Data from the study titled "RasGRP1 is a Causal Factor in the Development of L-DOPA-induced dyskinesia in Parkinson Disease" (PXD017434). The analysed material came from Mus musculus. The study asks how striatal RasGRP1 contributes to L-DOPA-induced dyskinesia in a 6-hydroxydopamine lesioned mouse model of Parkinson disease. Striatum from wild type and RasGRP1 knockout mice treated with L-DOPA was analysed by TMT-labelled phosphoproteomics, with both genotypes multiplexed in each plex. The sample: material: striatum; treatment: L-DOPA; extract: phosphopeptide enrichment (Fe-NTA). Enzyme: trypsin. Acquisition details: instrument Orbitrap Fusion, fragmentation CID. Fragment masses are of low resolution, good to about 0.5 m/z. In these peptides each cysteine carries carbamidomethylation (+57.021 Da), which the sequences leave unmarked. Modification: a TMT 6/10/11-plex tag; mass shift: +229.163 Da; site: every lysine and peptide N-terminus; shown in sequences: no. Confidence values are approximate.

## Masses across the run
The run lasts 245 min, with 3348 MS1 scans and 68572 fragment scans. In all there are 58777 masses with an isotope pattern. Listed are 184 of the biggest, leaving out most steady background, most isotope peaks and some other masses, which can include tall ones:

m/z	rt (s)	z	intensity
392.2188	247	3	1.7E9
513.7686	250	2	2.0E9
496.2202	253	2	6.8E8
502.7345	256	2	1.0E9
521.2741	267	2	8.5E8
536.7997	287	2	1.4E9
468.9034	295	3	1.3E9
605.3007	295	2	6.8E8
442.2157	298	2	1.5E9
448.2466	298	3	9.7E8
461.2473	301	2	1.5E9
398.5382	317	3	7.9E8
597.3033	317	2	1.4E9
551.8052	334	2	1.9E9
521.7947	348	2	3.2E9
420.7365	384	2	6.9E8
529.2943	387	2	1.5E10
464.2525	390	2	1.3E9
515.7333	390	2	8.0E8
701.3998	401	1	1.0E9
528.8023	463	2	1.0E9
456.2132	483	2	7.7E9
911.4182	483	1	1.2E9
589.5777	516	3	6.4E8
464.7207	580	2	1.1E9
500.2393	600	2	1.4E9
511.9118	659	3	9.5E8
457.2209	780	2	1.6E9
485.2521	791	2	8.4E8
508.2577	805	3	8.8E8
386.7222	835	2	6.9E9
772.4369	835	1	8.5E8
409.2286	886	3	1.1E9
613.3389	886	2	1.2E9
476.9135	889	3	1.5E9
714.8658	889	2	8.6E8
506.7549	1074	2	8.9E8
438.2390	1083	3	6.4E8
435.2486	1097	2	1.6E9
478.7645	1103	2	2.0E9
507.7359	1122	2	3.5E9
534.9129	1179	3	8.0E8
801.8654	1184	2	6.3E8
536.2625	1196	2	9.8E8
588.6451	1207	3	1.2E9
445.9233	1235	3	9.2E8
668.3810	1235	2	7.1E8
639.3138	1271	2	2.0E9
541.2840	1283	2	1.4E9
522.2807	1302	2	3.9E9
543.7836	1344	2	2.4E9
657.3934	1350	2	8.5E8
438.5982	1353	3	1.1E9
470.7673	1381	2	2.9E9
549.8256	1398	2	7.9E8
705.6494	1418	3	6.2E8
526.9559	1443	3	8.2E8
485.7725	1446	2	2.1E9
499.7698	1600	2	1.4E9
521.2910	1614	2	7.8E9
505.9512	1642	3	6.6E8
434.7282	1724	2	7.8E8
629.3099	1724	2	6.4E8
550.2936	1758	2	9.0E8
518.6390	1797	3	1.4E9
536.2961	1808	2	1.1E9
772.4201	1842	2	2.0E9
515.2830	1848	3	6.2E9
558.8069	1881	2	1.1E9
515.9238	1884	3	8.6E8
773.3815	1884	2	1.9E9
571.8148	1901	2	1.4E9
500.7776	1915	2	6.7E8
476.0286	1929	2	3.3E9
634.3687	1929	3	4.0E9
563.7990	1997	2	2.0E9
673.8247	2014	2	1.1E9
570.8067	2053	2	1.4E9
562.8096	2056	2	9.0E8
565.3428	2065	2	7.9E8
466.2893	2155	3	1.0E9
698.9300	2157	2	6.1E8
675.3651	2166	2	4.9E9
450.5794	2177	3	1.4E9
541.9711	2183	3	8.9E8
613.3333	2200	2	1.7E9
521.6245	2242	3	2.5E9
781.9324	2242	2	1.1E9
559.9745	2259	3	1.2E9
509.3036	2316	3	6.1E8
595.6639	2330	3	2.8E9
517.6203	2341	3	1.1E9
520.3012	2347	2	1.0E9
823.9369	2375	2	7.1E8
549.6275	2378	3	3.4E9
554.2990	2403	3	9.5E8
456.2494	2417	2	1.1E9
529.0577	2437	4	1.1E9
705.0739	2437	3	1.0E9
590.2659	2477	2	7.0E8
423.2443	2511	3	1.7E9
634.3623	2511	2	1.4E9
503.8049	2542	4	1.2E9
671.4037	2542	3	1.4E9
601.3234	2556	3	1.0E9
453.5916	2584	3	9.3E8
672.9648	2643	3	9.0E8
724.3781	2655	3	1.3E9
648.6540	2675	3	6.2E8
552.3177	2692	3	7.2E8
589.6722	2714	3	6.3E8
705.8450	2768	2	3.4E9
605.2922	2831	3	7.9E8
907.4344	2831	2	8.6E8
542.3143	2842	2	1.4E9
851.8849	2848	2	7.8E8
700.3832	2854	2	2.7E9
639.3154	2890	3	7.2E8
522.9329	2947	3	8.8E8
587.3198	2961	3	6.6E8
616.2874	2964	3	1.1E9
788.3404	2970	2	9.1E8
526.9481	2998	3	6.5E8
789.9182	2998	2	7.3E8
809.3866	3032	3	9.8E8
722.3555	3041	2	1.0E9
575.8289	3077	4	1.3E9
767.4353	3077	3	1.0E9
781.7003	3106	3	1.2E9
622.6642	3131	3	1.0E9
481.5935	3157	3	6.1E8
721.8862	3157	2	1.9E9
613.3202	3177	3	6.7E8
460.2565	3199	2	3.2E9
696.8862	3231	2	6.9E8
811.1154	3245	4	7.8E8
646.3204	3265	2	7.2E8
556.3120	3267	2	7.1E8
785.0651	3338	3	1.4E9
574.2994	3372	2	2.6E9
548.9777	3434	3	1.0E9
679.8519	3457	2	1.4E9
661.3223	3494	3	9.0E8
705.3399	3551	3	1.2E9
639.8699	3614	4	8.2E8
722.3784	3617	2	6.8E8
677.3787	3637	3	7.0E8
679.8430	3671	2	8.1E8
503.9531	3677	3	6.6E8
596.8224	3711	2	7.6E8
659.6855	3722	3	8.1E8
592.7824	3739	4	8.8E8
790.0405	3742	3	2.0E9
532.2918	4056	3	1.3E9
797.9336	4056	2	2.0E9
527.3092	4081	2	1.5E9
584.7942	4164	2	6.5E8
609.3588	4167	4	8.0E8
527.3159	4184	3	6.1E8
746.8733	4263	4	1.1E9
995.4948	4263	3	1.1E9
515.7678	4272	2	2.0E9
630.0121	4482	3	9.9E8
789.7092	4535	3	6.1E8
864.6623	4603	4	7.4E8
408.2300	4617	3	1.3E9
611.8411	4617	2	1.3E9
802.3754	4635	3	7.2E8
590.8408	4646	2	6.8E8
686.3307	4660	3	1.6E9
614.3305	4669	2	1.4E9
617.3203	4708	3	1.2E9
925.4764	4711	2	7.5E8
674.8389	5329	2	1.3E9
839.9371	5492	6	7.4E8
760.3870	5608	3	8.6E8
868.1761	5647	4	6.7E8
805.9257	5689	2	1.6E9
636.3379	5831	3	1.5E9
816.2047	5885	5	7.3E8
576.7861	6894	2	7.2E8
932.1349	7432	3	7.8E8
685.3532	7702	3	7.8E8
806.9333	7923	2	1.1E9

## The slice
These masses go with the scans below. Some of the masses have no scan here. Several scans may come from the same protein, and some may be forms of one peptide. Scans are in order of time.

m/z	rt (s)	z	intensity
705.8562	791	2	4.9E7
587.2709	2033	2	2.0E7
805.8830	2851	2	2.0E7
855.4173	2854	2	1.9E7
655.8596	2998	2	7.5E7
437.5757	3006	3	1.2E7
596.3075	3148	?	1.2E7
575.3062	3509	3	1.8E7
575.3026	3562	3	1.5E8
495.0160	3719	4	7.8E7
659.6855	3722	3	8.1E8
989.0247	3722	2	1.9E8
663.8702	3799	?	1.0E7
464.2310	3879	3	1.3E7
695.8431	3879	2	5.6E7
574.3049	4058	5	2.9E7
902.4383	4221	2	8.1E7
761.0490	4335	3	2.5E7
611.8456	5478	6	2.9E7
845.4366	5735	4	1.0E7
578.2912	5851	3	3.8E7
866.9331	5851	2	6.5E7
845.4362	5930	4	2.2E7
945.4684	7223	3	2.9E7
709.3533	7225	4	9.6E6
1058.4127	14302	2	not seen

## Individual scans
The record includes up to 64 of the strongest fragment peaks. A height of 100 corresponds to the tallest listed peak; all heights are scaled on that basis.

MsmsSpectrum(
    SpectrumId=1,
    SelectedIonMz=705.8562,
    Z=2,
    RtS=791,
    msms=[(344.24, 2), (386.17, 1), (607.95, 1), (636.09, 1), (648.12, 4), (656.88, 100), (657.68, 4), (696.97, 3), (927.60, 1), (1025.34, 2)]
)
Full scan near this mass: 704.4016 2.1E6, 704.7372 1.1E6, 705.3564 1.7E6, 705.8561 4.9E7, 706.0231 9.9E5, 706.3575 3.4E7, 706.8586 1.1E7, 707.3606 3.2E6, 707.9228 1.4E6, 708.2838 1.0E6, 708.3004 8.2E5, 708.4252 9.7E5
Peptide: RPSNVS[Phospho]QASR (0.20); or RPS[Phospho]NVSQASR (0.20); or RPSNVSQAS[Phospho]R (0.20); or something else (0.40)
From: Sodium channel protein type 2 subunit alpha (Scn2a, B1AWN6), if the peptide is right
Annotated peaks, taking the likeliest candidate: {"b1": 386.17, "precursor-H3PO4 2+": 656.88, "precursor-H2O 2+": 696.97, "y9-H3PO4": 927.60, "y9": 1025.34}

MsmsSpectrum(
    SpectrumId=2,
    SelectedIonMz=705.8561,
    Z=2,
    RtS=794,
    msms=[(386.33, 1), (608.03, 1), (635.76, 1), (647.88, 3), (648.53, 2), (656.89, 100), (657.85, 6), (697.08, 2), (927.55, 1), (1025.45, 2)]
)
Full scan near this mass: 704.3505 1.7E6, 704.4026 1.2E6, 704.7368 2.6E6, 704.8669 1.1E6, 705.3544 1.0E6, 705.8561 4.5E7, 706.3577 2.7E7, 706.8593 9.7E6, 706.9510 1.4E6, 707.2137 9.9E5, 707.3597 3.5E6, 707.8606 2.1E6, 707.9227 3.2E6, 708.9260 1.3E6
Peptide: RPSNVS[Phospho]QASR (0.20); or RPS[Phospho]NVSQASR (0.20); or RPSNVSQAS[Phospho]R (0.20); or something else (0.40)
From: Sodium channel protein type 2 subunit alpha (Scn2a, B1AWN6), if the peptide is right
Annotated peaks, taking the likeliest candidate: {"b1": 386.33, "precursor-H3PO4 2+": 656.89, "precursor-H2O 2+": 697.08, "y9-H3PO4": 927.55}

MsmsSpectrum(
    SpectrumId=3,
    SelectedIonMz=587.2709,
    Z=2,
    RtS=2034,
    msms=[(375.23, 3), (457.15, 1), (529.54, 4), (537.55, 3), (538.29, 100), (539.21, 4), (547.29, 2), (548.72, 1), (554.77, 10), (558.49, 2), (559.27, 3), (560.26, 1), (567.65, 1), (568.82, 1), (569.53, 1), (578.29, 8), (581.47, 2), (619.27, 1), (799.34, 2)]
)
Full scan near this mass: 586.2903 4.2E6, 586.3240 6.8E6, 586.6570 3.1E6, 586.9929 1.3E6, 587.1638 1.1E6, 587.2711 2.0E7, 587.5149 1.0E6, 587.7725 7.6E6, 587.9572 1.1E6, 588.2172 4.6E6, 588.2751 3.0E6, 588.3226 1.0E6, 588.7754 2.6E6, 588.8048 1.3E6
Peptide: SAS[Phospho]EDSIR (0.50); or S[Phospho]ASEDSIR (0.40)
From: Sodium channel protein type 2 subunit alpha (Scn2a, B1AWN6)
Annotated peaks, taking the likeliest candidate: {"y3": 375.23, "b3-H3PO4": 457.15, "precursor-H3PO4 2+": 538.29, "precursor-H2O 2+": 578.29}

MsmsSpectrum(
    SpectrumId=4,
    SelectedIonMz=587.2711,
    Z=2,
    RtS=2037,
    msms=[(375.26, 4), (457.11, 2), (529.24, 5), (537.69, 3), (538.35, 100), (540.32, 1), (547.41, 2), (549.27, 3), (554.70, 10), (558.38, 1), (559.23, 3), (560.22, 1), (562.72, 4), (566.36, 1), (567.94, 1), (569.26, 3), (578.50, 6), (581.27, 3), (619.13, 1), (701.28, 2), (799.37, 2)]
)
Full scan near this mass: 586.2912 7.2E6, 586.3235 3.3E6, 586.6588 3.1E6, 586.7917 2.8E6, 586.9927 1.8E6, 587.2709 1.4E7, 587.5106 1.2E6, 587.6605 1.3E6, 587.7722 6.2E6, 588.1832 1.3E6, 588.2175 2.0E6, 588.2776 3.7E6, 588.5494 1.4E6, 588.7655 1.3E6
Peptide: SAS[Phospho]EDSIR (0.45); or S[Phospho]ASEDSIR (0.40)
From: Sodium channel protein type 2 subunit alpha (Scn2a, B1AWN6)
Annotated peaks, taking the likeliest candidate: {"y3": 375.26, "b3-H3PO4": 457.11, "precursor-H3PO4 2+": 538.35, "precursor-H2O 2+": 578.50, "b5-H3PO4": 701.28, "b5": 799.37}

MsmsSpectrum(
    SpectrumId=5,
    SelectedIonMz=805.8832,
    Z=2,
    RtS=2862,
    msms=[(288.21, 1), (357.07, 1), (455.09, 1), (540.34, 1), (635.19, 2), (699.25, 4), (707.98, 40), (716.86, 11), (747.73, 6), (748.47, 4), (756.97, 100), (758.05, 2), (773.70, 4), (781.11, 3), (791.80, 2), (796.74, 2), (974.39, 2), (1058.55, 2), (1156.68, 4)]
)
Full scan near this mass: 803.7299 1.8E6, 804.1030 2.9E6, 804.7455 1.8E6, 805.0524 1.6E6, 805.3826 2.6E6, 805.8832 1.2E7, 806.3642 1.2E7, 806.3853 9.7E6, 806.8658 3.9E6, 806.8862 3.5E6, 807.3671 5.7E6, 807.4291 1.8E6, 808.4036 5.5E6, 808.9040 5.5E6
Peptide: KS[Phospho]ASEDS[Phospho]IR (0.50); or KSAS[Phospho]EDS[Phospho]IR (0.35)
From: Sodium channel protein type 2 subunit alpha (Scn2a, B1AWN6)
Annotated peaks, taking the likeliest candidate: {"y2": 288.21, "y3-H3PO4": 357.07, "y5": 699.25, "precursor-H3PO4 2+": 756.97, "b6-H3PO4": 1058.55, "b6": 1156.68}

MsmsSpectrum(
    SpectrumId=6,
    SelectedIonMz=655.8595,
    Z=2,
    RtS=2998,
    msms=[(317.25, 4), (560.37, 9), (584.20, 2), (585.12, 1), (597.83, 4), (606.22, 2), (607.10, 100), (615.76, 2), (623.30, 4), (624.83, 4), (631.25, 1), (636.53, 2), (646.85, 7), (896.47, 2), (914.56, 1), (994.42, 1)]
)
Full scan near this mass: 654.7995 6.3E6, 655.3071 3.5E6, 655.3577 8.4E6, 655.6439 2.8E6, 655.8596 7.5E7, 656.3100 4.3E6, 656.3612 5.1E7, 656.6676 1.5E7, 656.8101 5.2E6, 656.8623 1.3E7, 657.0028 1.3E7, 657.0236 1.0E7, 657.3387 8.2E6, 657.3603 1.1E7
Peptide: SPAVS[Phospho]PSK (0.85); or something else (0.15)
From: Beta-adducin (Add2, Q9QYB8)
Annotated peaks: {"b1": 317.25, "y3": 560.37, "b4": 584.20, "b4 isotope": 585.12, "precursor-H3PO4 2+": 607.10, "precursor-H2O 2+": 646.85, "y7-H3PO4": 896.47}

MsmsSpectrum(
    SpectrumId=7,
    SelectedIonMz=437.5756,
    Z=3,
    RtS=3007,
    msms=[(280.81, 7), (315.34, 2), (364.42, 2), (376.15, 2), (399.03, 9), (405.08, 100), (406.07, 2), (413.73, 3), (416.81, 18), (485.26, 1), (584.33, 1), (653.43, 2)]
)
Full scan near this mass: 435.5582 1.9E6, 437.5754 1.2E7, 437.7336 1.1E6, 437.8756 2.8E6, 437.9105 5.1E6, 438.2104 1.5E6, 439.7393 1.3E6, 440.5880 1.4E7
Peptide: SPAVS[Phospho]PSK (0.98)
From: Beta-adducin (Add2, Q9QYB8)
Annotated peaks: {"y3 2+": 280.81, "y4 2+": 364.42, "precursor-H3PO4 3+": 405.08, "y5 2+": 413.73, "b3": 485.26, "b4": 584.33, "b5-H3PO4": 653.43}

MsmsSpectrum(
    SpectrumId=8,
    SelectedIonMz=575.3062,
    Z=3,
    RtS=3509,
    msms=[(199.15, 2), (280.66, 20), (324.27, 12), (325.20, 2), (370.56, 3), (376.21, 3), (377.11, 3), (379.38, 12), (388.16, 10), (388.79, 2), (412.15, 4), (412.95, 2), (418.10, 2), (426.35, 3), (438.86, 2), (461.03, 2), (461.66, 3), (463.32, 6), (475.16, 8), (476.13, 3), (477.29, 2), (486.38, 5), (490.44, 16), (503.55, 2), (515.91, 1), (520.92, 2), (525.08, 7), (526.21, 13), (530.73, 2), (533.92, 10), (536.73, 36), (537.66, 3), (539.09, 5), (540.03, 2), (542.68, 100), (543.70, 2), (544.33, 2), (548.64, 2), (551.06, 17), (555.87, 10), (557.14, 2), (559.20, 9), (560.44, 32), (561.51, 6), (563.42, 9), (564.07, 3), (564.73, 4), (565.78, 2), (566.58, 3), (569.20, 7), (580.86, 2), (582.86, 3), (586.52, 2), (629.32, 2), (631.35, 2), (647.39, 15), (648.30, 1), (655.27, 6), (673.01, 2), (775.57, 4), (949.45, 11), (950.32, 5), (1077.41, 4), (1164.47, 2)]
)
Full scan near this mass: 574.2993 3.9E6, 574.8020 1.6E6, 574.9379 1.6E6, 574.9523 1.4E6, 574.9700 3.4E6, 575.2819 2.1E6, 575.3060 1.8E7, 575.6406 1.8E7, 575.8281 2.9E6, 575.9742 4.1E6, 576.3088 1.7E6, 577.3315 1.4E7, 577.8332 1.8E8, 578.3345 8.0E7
Peptide: STPAS[Phospho]PVQSPSK (0.98)
From: Beta-adducin (Add2, Q9QYB8)
Annotated peaks: {"y3 2+": 280.66, "y4 2+": 324.27, "y1": 376.21, "y5 2+": 388.16, "y2": 463.32, "b7 2+": 475.16, "y7 2+": 486.38, "b8-H3PO4 2+": 490.44, "b9-H3PO4 2+": 533.92, "precursor-H3PO4 3+": 542.68, "y3": 560.44, "y3 isotope": 561.51, "y4": 647.39, "y4 isotope": 648.30, "y5": 775.57, "b7": 949.45, "b7 isotope": 950.32, "b8": 1077.41, "b9": 1164.47}

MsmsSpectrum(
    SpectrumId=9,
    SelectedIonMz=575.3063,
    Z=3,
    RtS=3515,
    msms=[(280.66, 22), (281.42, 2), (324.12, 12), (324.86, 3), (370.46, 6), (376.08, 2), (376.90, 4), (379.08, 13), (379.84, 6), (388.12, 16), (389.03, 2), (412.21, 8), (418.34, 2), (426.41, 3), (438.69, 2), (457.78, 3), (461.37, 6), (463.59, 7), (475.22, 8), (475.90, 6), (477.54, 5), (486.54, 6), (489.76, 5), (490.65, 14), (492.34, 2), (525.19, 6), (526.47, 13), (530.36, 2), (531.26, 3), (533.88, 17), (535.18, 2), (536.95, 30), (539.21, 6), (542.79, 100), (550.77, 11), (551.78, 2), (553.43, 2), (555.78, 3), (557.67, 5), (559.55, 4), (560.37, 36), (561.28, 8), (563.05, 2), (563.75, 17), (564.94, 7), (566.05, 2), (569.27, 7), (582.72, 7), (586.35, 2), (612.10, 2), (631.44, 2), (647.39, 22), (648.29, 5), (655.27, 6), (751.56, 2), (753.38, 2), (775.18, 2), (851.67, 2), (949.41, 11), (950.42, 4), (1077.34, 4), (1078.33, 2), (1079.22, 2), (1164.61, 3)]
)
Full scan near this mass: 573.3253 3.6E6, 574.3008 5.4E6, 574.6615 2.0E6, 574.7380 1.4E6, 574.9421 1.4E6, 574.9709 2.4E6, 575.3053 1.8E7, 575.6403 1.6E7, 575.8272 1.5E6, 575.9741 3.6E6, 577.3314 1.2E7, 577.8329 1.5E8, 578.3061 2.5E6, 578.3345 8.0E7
The same precursor as scan 8 and at about the same time. Shared peaks include that scan's b7 2+, b9, y3, y3 2+, y4, y4 2+, y5 2+ and y7 2+.
Peptide: STPAS[Phospho]PVQSPSK (0.98)
From: Beta-adducin (Add2, Q9QYB8)
Annotated peaks: {"y3 2+": 280.66, "y4 2+": 324.12, "b6-H3PO4 2+": 376.90, "y5 2+": 388.12, "b2": 418.34, "b7 2+": 475.22, "y7 2+": 486.54, "b8-H3PO4 2+": 490.65, "b9-H3PO4 2+": 533.88, "precursor-H3PO4 3+": 542.79, "y3": 560.37, "y3 isotope": 561.28, "b4": 586.35, "y4": 647.39, "y4 isotope": 648.29, "b5": 753.38, "b7": 949.41, "b7 isotope": 950.42, "b9": 1164.61}

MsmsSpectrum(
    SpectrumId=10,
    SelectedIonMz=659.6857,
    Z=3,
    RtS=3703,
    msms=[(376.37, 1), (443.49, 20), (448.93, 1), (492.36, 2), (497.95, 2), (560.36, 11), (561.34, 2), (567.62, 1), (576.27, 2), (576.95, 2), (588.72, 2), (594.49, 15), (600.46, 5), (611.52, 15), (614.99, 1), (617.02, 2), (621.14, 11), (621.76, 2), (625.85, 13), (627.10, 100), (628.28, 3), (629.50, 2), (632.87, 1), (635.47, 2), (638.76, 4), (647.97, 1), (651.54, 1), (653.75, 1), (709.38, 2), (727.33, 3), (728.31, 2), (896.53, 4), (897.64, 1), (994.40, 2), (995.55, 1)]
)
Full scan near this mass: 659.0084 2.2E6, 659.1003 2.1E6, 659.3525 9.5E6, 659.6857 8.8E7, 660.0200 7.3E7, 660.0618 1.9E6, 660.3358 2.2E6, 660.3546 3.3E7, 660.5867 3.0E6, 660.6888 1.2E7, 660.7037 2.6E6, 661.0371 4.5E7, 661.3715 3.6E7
Peptide: AGTKS[Phospho]PAVS[Phospho]PSK (0.90); or AGT[Phospho]KSPAVS[Phospho]PSK (0.05)
From: Beta-adducin (Add2, Q9QYB8)
Annotated peaks, taking the likeliest candidate: {"b5-H3PO4 2+": 443.49, "y7 2+": 497.95, "y3": 560.36, "y3 isotope": 561.34, "b7 2+": 576.27, "b8-H3PO4 2+": 576.95, "b8 2+": 625.85, "precursor-H3PO4 3+": 627.10, "y4": 727.33, "y7-H3PO4": 896.53, "y7-H3PO4 isotope": 897.64, "y7": 994.40, "y7 isotope": 995.55}

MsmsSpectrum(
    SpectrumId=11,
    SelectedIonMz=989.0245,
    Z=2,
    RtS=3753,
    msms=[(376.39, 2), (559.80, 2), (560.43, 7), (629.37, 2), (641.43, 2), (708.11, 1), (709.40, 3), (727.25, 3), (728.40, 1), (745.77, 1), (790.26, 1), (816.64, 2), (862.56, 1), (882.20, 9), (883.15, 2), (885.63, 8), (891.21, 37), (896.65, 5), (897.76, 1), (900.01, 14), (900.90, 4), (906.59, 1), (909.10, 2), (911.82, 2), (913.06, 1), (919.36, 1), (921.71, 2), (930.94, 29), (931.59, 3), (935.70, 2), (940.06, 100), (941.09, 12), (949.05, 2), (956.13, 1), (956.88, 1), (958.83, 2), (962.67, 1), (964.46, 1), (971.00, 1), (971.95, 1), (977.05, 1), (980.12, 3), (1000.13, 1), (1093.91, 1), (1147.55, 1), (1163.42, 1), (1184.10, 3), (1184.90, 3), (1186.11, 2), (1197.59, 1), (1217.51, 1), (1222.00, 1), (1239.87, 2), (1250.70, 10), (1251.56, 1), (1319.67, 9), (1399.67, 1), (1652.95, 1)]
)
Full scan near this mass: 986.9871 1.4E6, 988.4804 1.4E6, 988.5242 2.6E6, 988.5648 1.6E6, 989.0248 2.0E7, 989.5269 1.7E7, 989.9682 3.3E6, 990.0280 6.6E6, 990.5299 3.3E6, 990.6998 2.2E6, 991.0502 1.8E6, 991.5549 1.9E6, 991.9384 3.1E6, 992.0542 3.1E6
Peptide: AGTKS[Phospho]PAVS[Phospho]PSK (0.98)
From: Beta-adducin (Add2, Q9QYB8)
Annotated peaks: {"y3": 560.43, "y4-H3PO4": 629.37, "y4": 727.25, "b5-H3PO4": 885.63, "y7-H3PO4": 896.65, "y7-H3PO4 isotope": 897.76, "precursor-H3PO4 2+": 940.06, "precursor-H2O 2+": 980.12, "b8": 1250.70, "b8 isotope": 1251.56, "b9-H3PO4": 1319.67}

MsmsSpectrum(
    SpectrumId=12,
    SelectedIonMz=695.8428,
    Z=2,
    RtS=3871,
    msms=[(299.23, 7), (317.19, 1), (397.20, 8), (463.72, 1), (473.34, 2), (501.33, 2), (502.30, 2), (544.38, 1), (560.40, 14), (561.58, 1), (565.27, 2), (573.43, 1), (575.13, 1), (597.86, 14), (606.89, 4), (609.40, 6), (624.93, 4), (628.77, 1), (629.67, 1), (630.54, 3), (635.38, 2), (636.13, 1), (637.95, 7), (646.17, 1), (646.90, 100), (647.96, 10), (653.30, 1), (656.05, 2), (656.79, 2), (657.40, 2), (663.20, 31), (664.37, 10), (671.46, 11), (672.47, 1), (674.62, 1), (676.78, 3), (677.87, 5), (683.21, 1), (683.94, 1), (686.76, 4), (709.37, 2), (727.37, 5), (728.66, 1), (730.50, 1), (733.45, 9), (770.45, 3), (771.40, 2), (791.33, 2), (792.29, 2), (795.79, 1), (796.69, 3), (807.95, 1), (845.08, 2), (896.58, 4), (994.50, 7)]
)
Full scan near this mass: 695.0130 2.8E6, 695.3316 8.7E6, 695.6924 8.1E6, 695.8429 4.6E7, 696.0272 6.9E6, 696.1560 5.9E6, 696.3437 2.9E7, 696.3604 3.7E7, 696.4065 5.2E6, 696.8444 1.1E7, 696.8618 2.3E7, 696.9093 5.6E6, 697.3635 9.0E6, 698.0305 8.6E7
Against scan 6, this peptide measures about 79.97 Da heavier. Shared peaks include that scan's y3. Moved by the same mass: scan 6's b1 to 397.20, b4 to 664.37.
Peptide: S[Phospho]PAVS[Phospho]PSK (0.98)
From: Beta-adducin (Add2, Q9QYB8)
Annotated peaks: {"b1": 397.20, "y3": 560.40, "y3 isotope": 561.58, "b3": 565.27, "precursor-H3PO4 2+": 646.90, "b4": 664.37, "precursor-H2O 2+": 686.76, "y4": 727.37, "b5-H3PO4": 733.45, "y7-H3PO4": 896.58, "y7": 994.50}

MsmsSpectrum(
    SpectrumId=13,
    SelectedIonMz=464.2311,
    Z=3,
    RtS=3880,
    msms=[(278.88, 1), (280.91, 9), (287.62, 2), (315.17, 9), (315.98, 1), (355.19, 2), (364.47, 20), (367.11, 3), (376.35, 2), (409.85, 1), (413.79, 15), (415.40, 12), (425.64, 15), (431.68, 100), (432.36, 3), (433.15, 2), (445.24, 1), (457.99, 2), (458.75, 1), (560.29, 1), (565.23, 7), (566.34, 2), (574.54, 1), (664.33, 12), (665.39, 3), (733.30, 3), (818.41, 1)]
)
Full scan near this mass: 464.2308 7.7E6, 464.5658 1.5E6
Relative to scan 7, the neutral mass is about 79.97 Da heavier. Shared peaks include scan 7's y3 2+, y4 2+ and y5 2+. Moved by the same mass: scan 7's b3 to 565.23, b4 to 664.33.
Peptide: S[Phospho]PAVS[Phospho]PSK (0.99)
From: Beta-adducin (Add2, Q9QYB8)
Annotated peaks: {"y3 2+": 280.91, "y4-H3PO4 2+": 315.17, "y4 2+": 364.47, "b5-H3PO4 2+": 367.11, "y5 2+": 413.79, "precursor-H3PO4 3+": 431.68, "b3": 565.23, "b4": 664.33, "b4 isotope": 665.39, "b5-H3PO4": 733.30}

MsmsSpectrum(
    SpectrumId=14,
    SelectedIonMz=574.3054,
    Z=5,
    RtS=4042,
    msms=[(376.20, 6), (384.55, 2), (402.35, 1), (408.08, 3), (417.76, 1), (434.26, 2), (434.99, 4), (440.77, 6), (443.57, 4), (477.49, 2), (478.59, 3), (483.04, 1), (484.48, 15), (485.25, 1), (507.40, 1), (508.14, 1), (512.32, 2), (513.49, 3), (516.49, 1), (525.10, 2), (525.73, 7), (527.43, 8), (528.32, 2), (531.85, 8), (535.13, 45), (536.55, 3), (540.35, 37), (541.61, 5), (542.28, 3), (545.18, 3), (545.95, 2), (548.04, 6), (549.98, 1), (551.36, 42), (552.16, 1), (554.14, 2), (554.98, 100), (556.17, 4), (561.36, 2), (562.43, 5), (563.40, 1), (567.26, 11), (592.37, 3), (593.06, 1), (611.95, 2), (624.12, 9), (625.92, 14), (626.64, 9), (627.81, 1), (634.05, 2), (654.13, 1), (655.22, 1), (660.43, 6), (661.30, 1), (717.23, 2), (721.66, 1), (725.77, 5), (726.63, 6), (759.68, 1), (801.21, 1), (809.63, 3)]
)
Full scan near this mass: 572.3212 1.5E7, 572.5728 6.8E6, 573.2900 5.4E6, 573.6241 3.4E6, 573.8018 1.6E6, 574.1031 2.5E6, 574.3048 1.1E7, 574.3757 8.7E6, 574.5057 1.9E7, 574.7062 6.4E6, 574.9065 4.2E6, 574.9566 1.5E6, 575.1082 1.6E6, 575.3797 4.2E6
Peptide: AGTKS[Phospho]PAVS[Phospho]PSKTSEDTK (0.75); or AGT[Phospho]KSPAVS[Phospho]PSKTSEDTK (0.10); or something else (0.15)
From: Beta-adducin (Add2, Q9QYB8)
Annotated peaks, taking the likeliest candidate: {"y1": 376.20, "y9 3+": 484.48, "b7-H3PO4 2+": 527.43, "y10 3+ or y11-H3PO4 3+": 540.35, "precursor-H3PO4 5+": 554.98, "y3": 592.37, "b8 2+": 625.92, "b9-H3PO4 2+": 660.43}

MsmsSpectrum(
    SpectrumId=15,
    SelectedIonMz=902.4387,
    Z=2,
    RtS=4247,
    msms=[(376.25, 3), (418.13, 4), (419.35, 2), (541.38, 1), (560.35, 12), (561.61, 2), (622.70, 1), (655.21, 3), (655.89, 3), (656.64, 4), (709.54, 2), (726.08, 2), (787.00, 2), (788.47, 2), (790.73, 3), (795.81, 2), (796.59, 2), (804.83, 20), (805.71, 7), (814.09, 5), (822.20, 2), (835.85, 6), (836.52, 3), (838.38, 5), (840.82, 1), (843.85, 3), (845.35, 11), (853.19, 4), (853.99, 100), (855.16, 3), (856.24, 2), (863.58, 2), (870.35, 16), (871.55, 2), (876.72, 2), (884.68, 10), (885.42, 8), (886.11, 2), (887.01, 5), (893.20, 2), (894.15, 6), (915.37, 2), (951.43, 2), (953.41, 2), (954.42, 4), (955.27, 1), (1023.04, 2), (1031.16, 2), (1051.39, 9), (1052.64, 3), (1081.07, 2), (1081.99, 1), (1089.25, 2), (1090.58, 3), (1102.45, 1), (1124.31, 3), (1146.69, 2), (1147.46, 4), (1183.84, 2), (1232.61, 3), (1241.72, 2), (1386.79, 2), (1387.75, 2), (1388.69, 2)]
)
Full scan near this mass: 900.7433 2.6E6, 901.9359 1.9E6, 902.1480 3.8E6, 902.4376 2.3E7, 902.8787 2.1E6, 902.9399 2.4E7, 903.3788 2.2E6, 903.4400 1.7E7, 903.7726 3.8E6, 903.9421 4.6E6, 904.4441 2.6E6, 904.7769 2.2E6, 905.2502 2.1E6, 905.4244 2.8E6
Peptide: STPAS[Phospho]PVQS[Phospho]PSK (0.80); or something else (0.20)
From: Beta-adducin (Add2, Q9QYB8), if the peptide is right
Annotated peaks: {"y1": 376.25, "b2": 418.13, "y3": 560.35, "b5-H3PO4": 655.21, "y5-NH3": 838.38, "y7-H3PO4": 953.41, "y6": 954.42, "y6 isotope": 955.27, "y7": 1051.39, "b9-H3PO4": 1146.69}

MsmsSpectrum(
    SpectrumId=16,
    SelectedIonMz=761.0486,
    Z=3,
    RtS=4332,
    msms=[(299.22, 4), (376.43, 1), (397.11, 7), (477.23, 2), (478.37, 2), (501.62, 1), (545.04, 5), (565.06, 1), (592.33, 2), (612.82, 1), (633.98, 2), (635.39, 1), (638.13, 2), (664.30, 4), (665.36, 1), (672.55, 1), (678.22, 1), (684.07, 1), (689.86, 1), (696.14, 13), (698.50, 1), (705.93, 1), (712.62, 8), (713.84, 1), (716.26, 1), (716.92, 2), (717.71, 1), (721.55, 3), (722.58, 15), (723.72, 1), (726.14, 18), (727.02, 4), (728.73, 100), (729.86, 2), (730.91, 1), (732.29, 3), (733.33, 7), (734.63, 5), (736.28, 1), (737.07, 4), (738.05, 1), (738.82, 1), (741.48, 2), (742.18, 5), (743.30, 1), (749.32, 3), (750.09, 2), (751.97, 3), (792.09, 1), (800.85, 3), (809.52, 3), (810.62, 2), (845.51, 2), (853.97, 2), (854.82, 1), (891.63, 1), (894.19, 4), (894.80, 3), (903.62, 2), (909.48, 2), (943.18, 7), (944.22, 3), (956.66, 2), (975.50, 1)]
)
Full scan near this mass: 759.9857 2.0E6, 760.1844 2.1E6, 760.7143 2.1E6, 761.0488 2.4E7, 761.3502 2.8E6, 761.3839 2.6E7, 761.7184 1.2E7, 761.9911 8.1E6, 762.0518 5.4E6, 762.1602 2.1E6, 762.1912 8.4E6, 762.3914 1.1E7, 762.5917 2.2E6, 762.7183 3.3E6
Relative to scan 13, this peptide measures about 890.45 Da heavier. Shared peaks include that scan's b4. Shifted by that mass, divided by the ion's charge: that scan's y3 2+ to 726.14 (y9 2+ here), y4 2+ to 809.52 (y10 2+ here).
Peptide: S[Phospho]PAVS[Phospho]PSKTSEDTK (0.95); or S[Phospho]PAVSPS[Phospho]KTSEDTK (0.05)
From: Beta-adducin (Add2, Q9QYB8)
Annotated peaks, taking the likeliest candidate: {"b1": 397.11, "y2": 477.23, "y7 2+": 633.98, "b4": 664.30, "b4 isotope": 665.36, "y4": 721.55, "y9 2+": 726.14, "precursor-H3PO4 3+": 728.73, "b5-H3PO4": 733.33, "y10 2+": 809.52, "y6": 909.48, "y13 2+": 943.18}

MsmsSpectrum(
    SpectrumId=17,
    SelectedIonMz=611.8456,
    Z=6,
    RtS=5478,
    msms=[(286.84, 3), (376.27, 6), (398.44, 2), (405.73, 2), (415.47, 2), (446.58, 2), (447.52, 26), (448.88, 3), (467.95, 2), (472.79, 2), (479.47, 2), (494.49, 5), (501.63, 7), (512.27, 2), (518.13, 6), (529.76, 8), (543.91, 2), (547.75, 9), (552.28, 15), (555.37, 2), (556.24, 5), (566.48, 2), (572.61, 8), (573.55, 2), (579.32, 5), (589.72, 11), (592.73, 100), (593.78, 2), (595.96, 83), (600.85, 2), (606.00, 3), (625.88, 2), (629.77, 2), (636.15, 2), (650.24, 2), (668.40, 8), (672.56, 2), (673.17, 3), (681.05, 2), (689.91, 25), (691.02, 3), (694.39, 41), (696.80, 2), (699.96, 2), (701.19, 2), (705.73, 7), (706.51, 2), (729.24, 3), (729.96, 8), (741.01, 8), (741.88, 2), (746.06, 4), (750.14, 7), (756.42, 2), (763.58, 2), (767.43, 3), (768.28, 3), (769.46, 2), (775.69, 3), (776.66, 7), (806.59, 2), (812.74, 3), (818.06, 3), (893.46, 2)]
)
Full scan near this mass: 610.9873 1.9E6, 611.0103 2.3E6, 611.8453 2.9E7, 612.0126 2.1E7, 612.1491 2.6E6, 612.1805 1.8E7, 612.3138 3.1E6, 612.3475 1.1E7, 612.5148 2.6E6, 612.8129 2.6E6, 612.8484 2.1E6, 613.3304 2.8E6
Peptide: KLEQEQEGEKDIATEKPGS[Phospho]PVK (0.98)
From: Beta-adducin (Add2, Q9QYB8)
Annotated peaks: {"y1": 376.27, "y6 2+": 447.52, "precursor-H3PO4 6+": 595.96, "y9 2+": 741.01}

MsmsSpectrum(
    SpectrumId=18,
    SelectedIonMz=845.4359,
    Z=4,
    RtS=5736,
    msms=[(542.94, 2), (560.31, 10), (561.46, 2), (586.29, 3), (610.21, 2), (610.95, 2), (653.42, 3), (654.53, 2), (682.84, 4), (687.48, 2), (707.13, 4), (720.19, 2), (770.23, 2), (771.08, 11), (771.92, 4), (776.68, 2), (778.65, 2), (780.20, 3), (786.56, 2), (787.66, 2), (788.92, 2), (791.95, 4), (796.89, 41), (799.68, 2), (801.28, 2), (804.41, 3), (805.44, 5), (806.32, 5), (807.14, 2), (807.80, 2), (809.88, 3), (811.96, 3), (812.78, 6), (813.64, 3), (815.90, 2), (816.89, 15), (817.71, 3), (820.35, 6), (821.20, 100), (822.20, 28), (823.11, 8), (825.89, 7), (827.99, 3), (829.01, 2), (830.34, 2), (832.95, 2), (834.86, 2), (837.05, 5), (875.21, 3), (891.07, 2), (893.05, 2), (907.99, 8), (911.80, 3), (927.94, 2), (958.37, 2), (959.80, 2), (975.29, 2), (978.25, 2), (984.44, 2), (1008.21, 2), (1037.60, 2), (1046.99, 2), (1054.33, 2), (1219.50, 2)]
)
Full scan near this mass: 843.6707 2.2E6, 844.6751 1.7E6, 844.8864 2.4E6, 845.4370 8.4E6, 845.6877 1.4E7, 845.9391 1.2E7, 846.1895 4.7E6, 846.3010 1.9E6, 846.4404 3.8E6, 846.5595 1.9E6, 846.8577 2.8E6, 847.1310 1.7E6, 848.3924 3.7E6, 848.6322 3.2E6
Peptide: DKTESVTSGPLS[Phospho]PEGSPSKS[Phospho]PSK (0.45); or DKTESVTSGPLS[Phospho]PEGS[Phospho]PSKSPSK (0.20); or DKTESVTSGPLS[Phospho]PEGSPS[Phospho]KSPSK (0.05); or DKTESVTS[Phospho]GPLSPEGSPSKS[Phospho]PSK (0.05); or something else (0.25)
From: Beta-adducin (Add2, Q9QYB8), if the peptide is right
Annotated peaks, taking the likeliest candidate: {"y3": 560.31, "y3 isotope": 561.46, "y11-H3PO4 2+": 771.08, "y19 3+": 816.89, "precursor-H3PO4 4+": 821.20}

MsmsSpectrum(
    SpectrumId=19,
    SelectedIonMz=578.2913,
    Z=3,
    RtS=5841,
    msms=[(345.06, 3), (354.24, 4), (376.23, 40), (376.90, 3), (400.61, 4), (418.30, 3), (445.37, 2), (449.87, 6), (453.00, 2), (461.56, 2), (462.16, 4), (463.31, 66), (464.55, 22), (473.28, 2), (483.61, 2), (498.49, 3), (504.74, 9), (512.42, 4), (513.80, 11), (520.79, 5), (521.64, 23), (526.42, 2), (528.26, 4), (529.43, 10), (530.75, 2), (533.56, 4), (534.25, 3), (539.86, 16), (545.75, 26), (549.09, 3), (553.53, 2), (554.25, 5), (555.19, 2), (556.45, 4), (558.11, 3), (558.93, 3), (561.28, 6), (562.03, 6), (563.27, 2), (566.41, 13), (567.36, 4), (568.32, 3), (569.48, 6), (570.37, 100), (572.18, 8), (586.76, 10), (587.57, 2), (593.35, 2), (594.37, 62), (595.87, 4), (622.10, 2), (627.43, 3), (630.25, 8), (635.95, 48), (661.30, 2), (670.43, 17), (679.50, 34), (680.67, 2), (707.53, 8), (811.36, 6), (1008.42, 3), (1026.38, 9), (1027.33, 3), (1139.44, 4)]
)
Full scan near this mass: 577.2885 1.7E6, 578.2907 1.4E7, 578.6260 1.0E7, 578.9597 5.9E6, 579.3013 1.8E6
Peptide: S[Phospho]PSTESQLMSK (0.85); or SPS[Phospho]TESQLMSK (0.10); or SPST[Phospho]ESQLMSK (0.05)
From: Beta-adducin (Add2, Q9QYB8)
Annotated peaks, taking the likeliest candidate: {"y4 2+": 354.24, "y1": 376.23, "y5 2+": 418.30, "b6 2+": 449.87, "y2": 463.31, "b7-H2O 2+": 504.74, "b7 2+": 513.80, "b8-H3PO4 2+": 521.64, "y7 2+": 526.42, "precursor-H3PO4 3+": 545.75, "b8 2+": 570.37, "b9-H3PO4 2+": 586.76, "y3": 594.37, "b10-H3PO4 2+": 630.25, "b9 2+": 635.95, "b10-H2O 2+": 670.43, "b10 2+": 679.50, "y4": 707.53, "b5": 811.36, "b7-H2O": 1008.42, "b7": 1026.38, "b7 isotope": 1027.33, "b8": 1139.44}

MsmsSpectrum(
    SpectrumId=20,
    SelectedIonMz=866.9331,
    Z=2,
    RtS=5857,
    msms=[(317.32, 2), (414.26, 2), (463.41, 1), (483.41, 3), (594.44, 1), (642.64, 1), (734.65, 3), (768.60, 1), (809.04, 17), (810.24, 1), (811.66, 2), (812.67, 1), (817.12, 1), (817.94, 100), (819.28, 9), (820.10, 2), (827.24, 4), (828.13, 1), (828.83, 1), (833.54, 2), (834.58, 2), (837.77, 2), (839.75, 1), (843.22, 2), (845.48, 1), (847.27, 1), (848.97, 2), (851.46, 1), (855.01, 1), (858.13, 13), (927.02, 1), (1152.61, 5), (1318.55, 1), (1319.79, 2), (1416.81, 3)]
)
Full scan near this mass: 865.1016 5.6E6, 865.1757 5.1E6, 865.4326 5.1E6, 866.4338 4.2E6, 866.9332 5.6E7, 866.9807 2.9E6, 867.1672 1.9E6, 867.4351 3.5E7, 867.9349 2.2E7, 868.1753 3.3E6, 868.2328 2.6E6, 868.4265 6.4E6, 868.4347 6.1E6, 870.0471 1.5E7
Same neutral mass as scan 19, at another charge and at about the same time. A modification may sit on another residue here, which would move the fragments between the two sites. Recurring here: that scan's b5, y2 and y3.
Peptide: SPS[Phospho]TESQLMSK (0.90)
From: Beta-adducin (Add2, Q9QYB8)
Annotated peaks: {"b1": 317.32, "y2": 463.41, "b3-H3PO4": 483.41, "y3": 594.44, "b5": 811.66, "b5 isotope": 812.67, "precursor-H3PO4 2+": 817.94, "precursor-H2O 2+": 858.13, "y8": 1152.61, "y10": 1416.81}

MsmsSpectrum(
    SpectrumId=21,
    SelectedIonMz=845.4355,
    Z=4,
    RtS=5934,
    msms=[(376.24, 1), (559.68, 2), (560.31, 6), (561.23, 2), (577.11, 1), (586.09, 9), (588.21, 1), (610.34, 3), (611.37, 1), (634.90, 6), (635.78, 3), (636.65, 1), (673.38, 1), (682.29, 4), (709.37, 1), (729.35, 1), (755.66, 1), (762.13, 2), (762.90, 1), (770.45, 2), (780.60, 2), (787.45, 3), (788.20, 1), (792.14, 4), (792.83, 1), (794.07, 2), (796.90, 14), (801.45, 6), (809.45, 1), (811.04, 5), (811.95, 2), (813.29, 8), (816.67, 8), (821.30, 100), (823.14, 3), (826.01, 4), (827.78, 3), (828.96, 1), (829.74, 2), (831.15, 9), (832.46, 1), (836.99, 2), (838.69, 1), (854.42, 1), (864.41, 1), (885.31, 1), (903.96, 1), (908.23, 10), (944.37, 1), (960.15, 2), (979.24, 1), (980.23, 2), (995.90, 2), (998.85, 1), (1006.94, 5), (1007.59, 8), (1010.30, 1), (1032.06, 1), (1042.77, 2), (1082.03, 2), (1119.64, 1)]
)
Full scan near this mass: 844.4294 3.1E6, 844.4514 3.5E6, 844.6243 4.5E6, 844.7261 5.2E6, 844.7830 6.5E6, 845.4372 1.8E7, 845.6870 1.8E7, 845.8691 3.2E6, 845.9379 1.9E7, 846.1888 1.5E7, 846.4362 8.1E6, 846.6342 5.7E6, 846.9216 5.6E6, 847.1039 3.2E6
Peptide: DKTESVTSGPLSPEGS[Phospho]PSKS[Phospho]PSK (0.65); or DKTESVTSGPLS[Phospho]PEGSPSKS[Phospho]PSK (0.20); or DKTESVTSGPLSPEGS[Phospho]PS[Phospho]KSPSK (0.05)
From: Beta-adducin (Add2, Q9QYB8)
Annotated peaks, taking the likeliest candidate: {"y3": 560.31, "y3 isotope": 561.23, "y7-H3PO4 2+": 586.09, "b7 2+": 610.34, "b9 2+": 682.29, "y11-H3PO4 2+": 811.04, "y19 3+": 816.67, "precursor-H3PO4 4+": 821.30, "b12 2+": 831.15, "b20-H3PO4 3+": 908.23, "b16-H3PO4 2+": 1006.94}

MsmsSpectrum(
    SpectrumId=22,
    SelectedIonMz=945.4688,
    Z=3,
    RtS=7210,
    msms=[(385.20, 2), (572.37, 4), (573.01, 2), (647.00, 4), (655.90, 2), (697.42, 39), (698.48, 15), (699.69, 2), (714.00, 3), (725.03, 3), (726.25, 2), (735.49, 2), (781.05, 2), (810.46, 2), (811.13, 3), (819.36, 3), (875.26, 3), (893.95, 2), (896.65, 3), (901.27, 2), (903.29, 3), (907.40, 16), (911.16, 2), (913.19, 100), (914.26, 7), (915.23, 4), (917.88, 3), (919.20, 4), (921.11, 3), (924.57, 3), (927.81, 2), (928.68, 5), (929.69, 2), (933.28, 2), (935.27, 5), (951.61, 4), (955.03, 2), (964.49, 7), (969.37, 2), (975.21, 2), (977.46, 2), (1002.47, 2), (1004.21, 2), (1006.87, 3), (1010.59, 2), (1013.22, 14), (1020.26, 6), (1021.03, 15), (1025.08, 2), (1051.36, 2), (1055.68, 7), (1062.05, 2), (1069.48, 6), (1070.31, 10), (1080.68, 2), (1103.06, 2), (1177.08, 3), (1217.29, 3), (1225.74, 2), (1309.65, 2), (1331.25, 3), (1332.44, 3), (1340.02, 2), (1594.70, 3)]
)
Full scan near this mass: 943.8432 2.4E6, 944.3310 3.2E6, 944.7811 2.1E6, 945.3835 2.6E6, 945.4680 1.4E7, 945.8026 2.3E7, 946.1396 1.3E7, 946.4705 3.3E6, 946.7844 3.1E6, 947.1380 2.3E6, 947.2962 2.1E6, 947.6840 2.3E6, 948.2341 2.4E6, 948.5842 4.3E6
Peptide: SVYGVTDETQSQS[Phospho]PVHIPSQPIR (0.85); or something else (0.15)
From: Regulator of G-protein signaling 6 (Rgs6, Q9Z2H2)
Annotated peaks: {"y3": 385.20, "y10 2+": 572.37, "y6": 697.42, "y6 isotope": 698.48, "b5": 735.49, "y7": 810.46, "precursor-H3PO4 3+": 913.19, "b7": 951.61, "b16 2+": 1013.22, "b10": 1309.65}

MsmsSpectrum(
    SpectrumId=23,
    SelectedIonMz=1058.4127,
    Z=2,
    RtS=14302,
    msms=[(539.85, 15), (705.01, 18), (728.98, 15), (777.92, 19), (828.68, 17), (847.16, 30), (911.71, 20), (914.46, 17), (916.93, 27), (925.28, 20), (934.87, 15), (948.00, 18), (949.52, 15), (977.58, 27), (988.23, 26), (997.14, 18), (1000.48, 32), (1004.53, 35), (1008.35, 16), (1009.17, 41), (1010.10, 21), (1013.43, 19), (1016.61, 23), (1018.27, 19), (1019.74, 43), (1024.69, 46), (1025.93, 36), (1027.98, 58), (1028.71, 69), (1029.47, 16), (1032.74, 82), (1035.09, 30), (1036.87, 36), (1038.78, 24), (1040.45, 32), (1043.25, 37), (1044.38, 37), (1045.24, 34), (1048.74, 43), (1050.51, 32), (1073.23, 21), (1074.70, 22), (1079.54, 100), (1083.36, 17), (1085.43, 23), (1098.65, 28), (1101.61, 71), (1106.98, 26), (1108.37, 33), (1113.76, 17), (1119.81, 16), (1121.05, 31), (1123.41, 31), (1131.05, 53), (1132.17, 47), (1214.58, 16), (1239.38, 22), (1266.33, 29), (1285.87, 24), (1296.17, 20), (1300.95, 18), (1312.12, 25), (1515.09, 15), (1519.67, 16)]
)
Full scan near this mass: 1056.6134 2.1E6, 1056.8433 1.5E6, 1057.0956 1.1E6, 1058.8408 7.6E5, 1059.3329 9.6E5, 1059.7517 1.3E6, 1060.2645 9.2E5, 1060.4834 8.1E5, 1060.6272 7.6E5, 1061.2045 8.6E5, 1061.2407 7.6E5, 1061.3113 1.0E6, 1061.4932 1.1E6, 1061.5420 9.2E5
Peptide: unknown

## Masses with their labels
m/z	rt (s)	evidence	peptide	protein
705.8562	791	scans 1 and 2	RPSNVS[Phospho]QASR (only a guess)	Scn2a, if the peptide is right
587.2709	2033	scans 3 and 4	SAS[Phospho]EDSIR (site uncertain)	Scn2a
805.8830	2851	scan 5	KS[Phospho]ASEDS[Phospho]IR (site uncertain)	Scn2a
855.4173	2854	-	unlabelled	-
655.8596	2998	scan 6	SPAVS[Phospho]PSK	Add2
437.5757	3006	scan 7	SPAVS[Phospho]PSK	Add2
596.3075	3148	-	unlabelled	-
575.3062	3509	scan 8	STPAS[Phospho]PVQSPSK	Add2
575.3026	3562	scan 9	STPAS[Phospho]PVQSPSK	Add2
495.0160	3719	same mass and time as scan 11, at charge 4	AGTKS[Phospho]PAVS[Phospho]PSK	Add2
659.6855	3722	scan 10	AGTKS[Phospho]PAVS[Phospho]PSK (site uncertain)	Add2
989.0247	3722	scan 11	AGTKS[Phospho]PAVS[Phospho]PSK	Add2
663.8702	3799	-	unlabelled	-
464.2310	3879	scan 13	S[Phospho]PAVS[Phospho]PSK	Add2
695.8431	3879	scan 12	S[Phospho]PAVS[Phospho]PSK	Add2
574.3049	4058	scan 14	AGTKS[Phospho]PAVS[Phospho]PSKTSEDTK (site uncertain)	Add2
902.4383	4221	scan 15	STPAS[Phospho]PVQS[Phospho]PSK (uncertain)	Add2, if the peptide is right
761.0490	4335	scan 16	S[Phospho]PAVS[Phospho]PSKTSEDTK (site uncertain)	Add2
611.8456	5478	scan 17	KLEQEQEGEKDIATEKPGS[Phospho]PVK	Add2
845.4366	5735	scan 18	DKTESVTSGPLS[Phospho]PEGSPSKS[Phospho]PSK (only a guess)	Add2, if the peptide is right
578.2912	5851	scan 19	S[Phospho]PSTESQLMSK (site uncertain)	Add2
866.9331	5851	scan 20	SPS[Phospho]TESQLMSK	Add2
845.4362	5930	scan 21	DKTESVTSGPLSPEGS[Phospho]PSKS[Phospho]PSK (site uncertain)	Add2
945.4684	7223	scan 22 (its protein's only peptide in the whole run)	SVYGVTDETQSQS[Phospho]PVHIPSQPIR	Rgs6 (rests on one peptide)
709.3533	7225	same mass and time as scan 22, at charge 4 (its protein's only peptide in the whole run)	SVYGVTDETQSQS[Phospho]PVHIPSQPIR	Rgs6 (rests on one peptide)
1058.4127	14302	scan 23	unlabelled	-

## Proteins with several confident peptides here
- Scans 3, 4 and 5: 2 peptides of Sodium channel protein type 2 subunit alpha (Scn2a, B1AWN6). These scans cover residues 525-533 of its 2006 residues. Scans 1 and 2 may belong here too.
- Scans 6, 7, 8, 9, 10, 11, 12, 13, 14, 16, 17, 19, 20 and 21: 8 peptides of Beta-adducin (Add2, Q9QYB8). These scans cover residues 530-540, 576-627 and 681-703 of its 725 residues. Scans 15 and 18 may belong here too.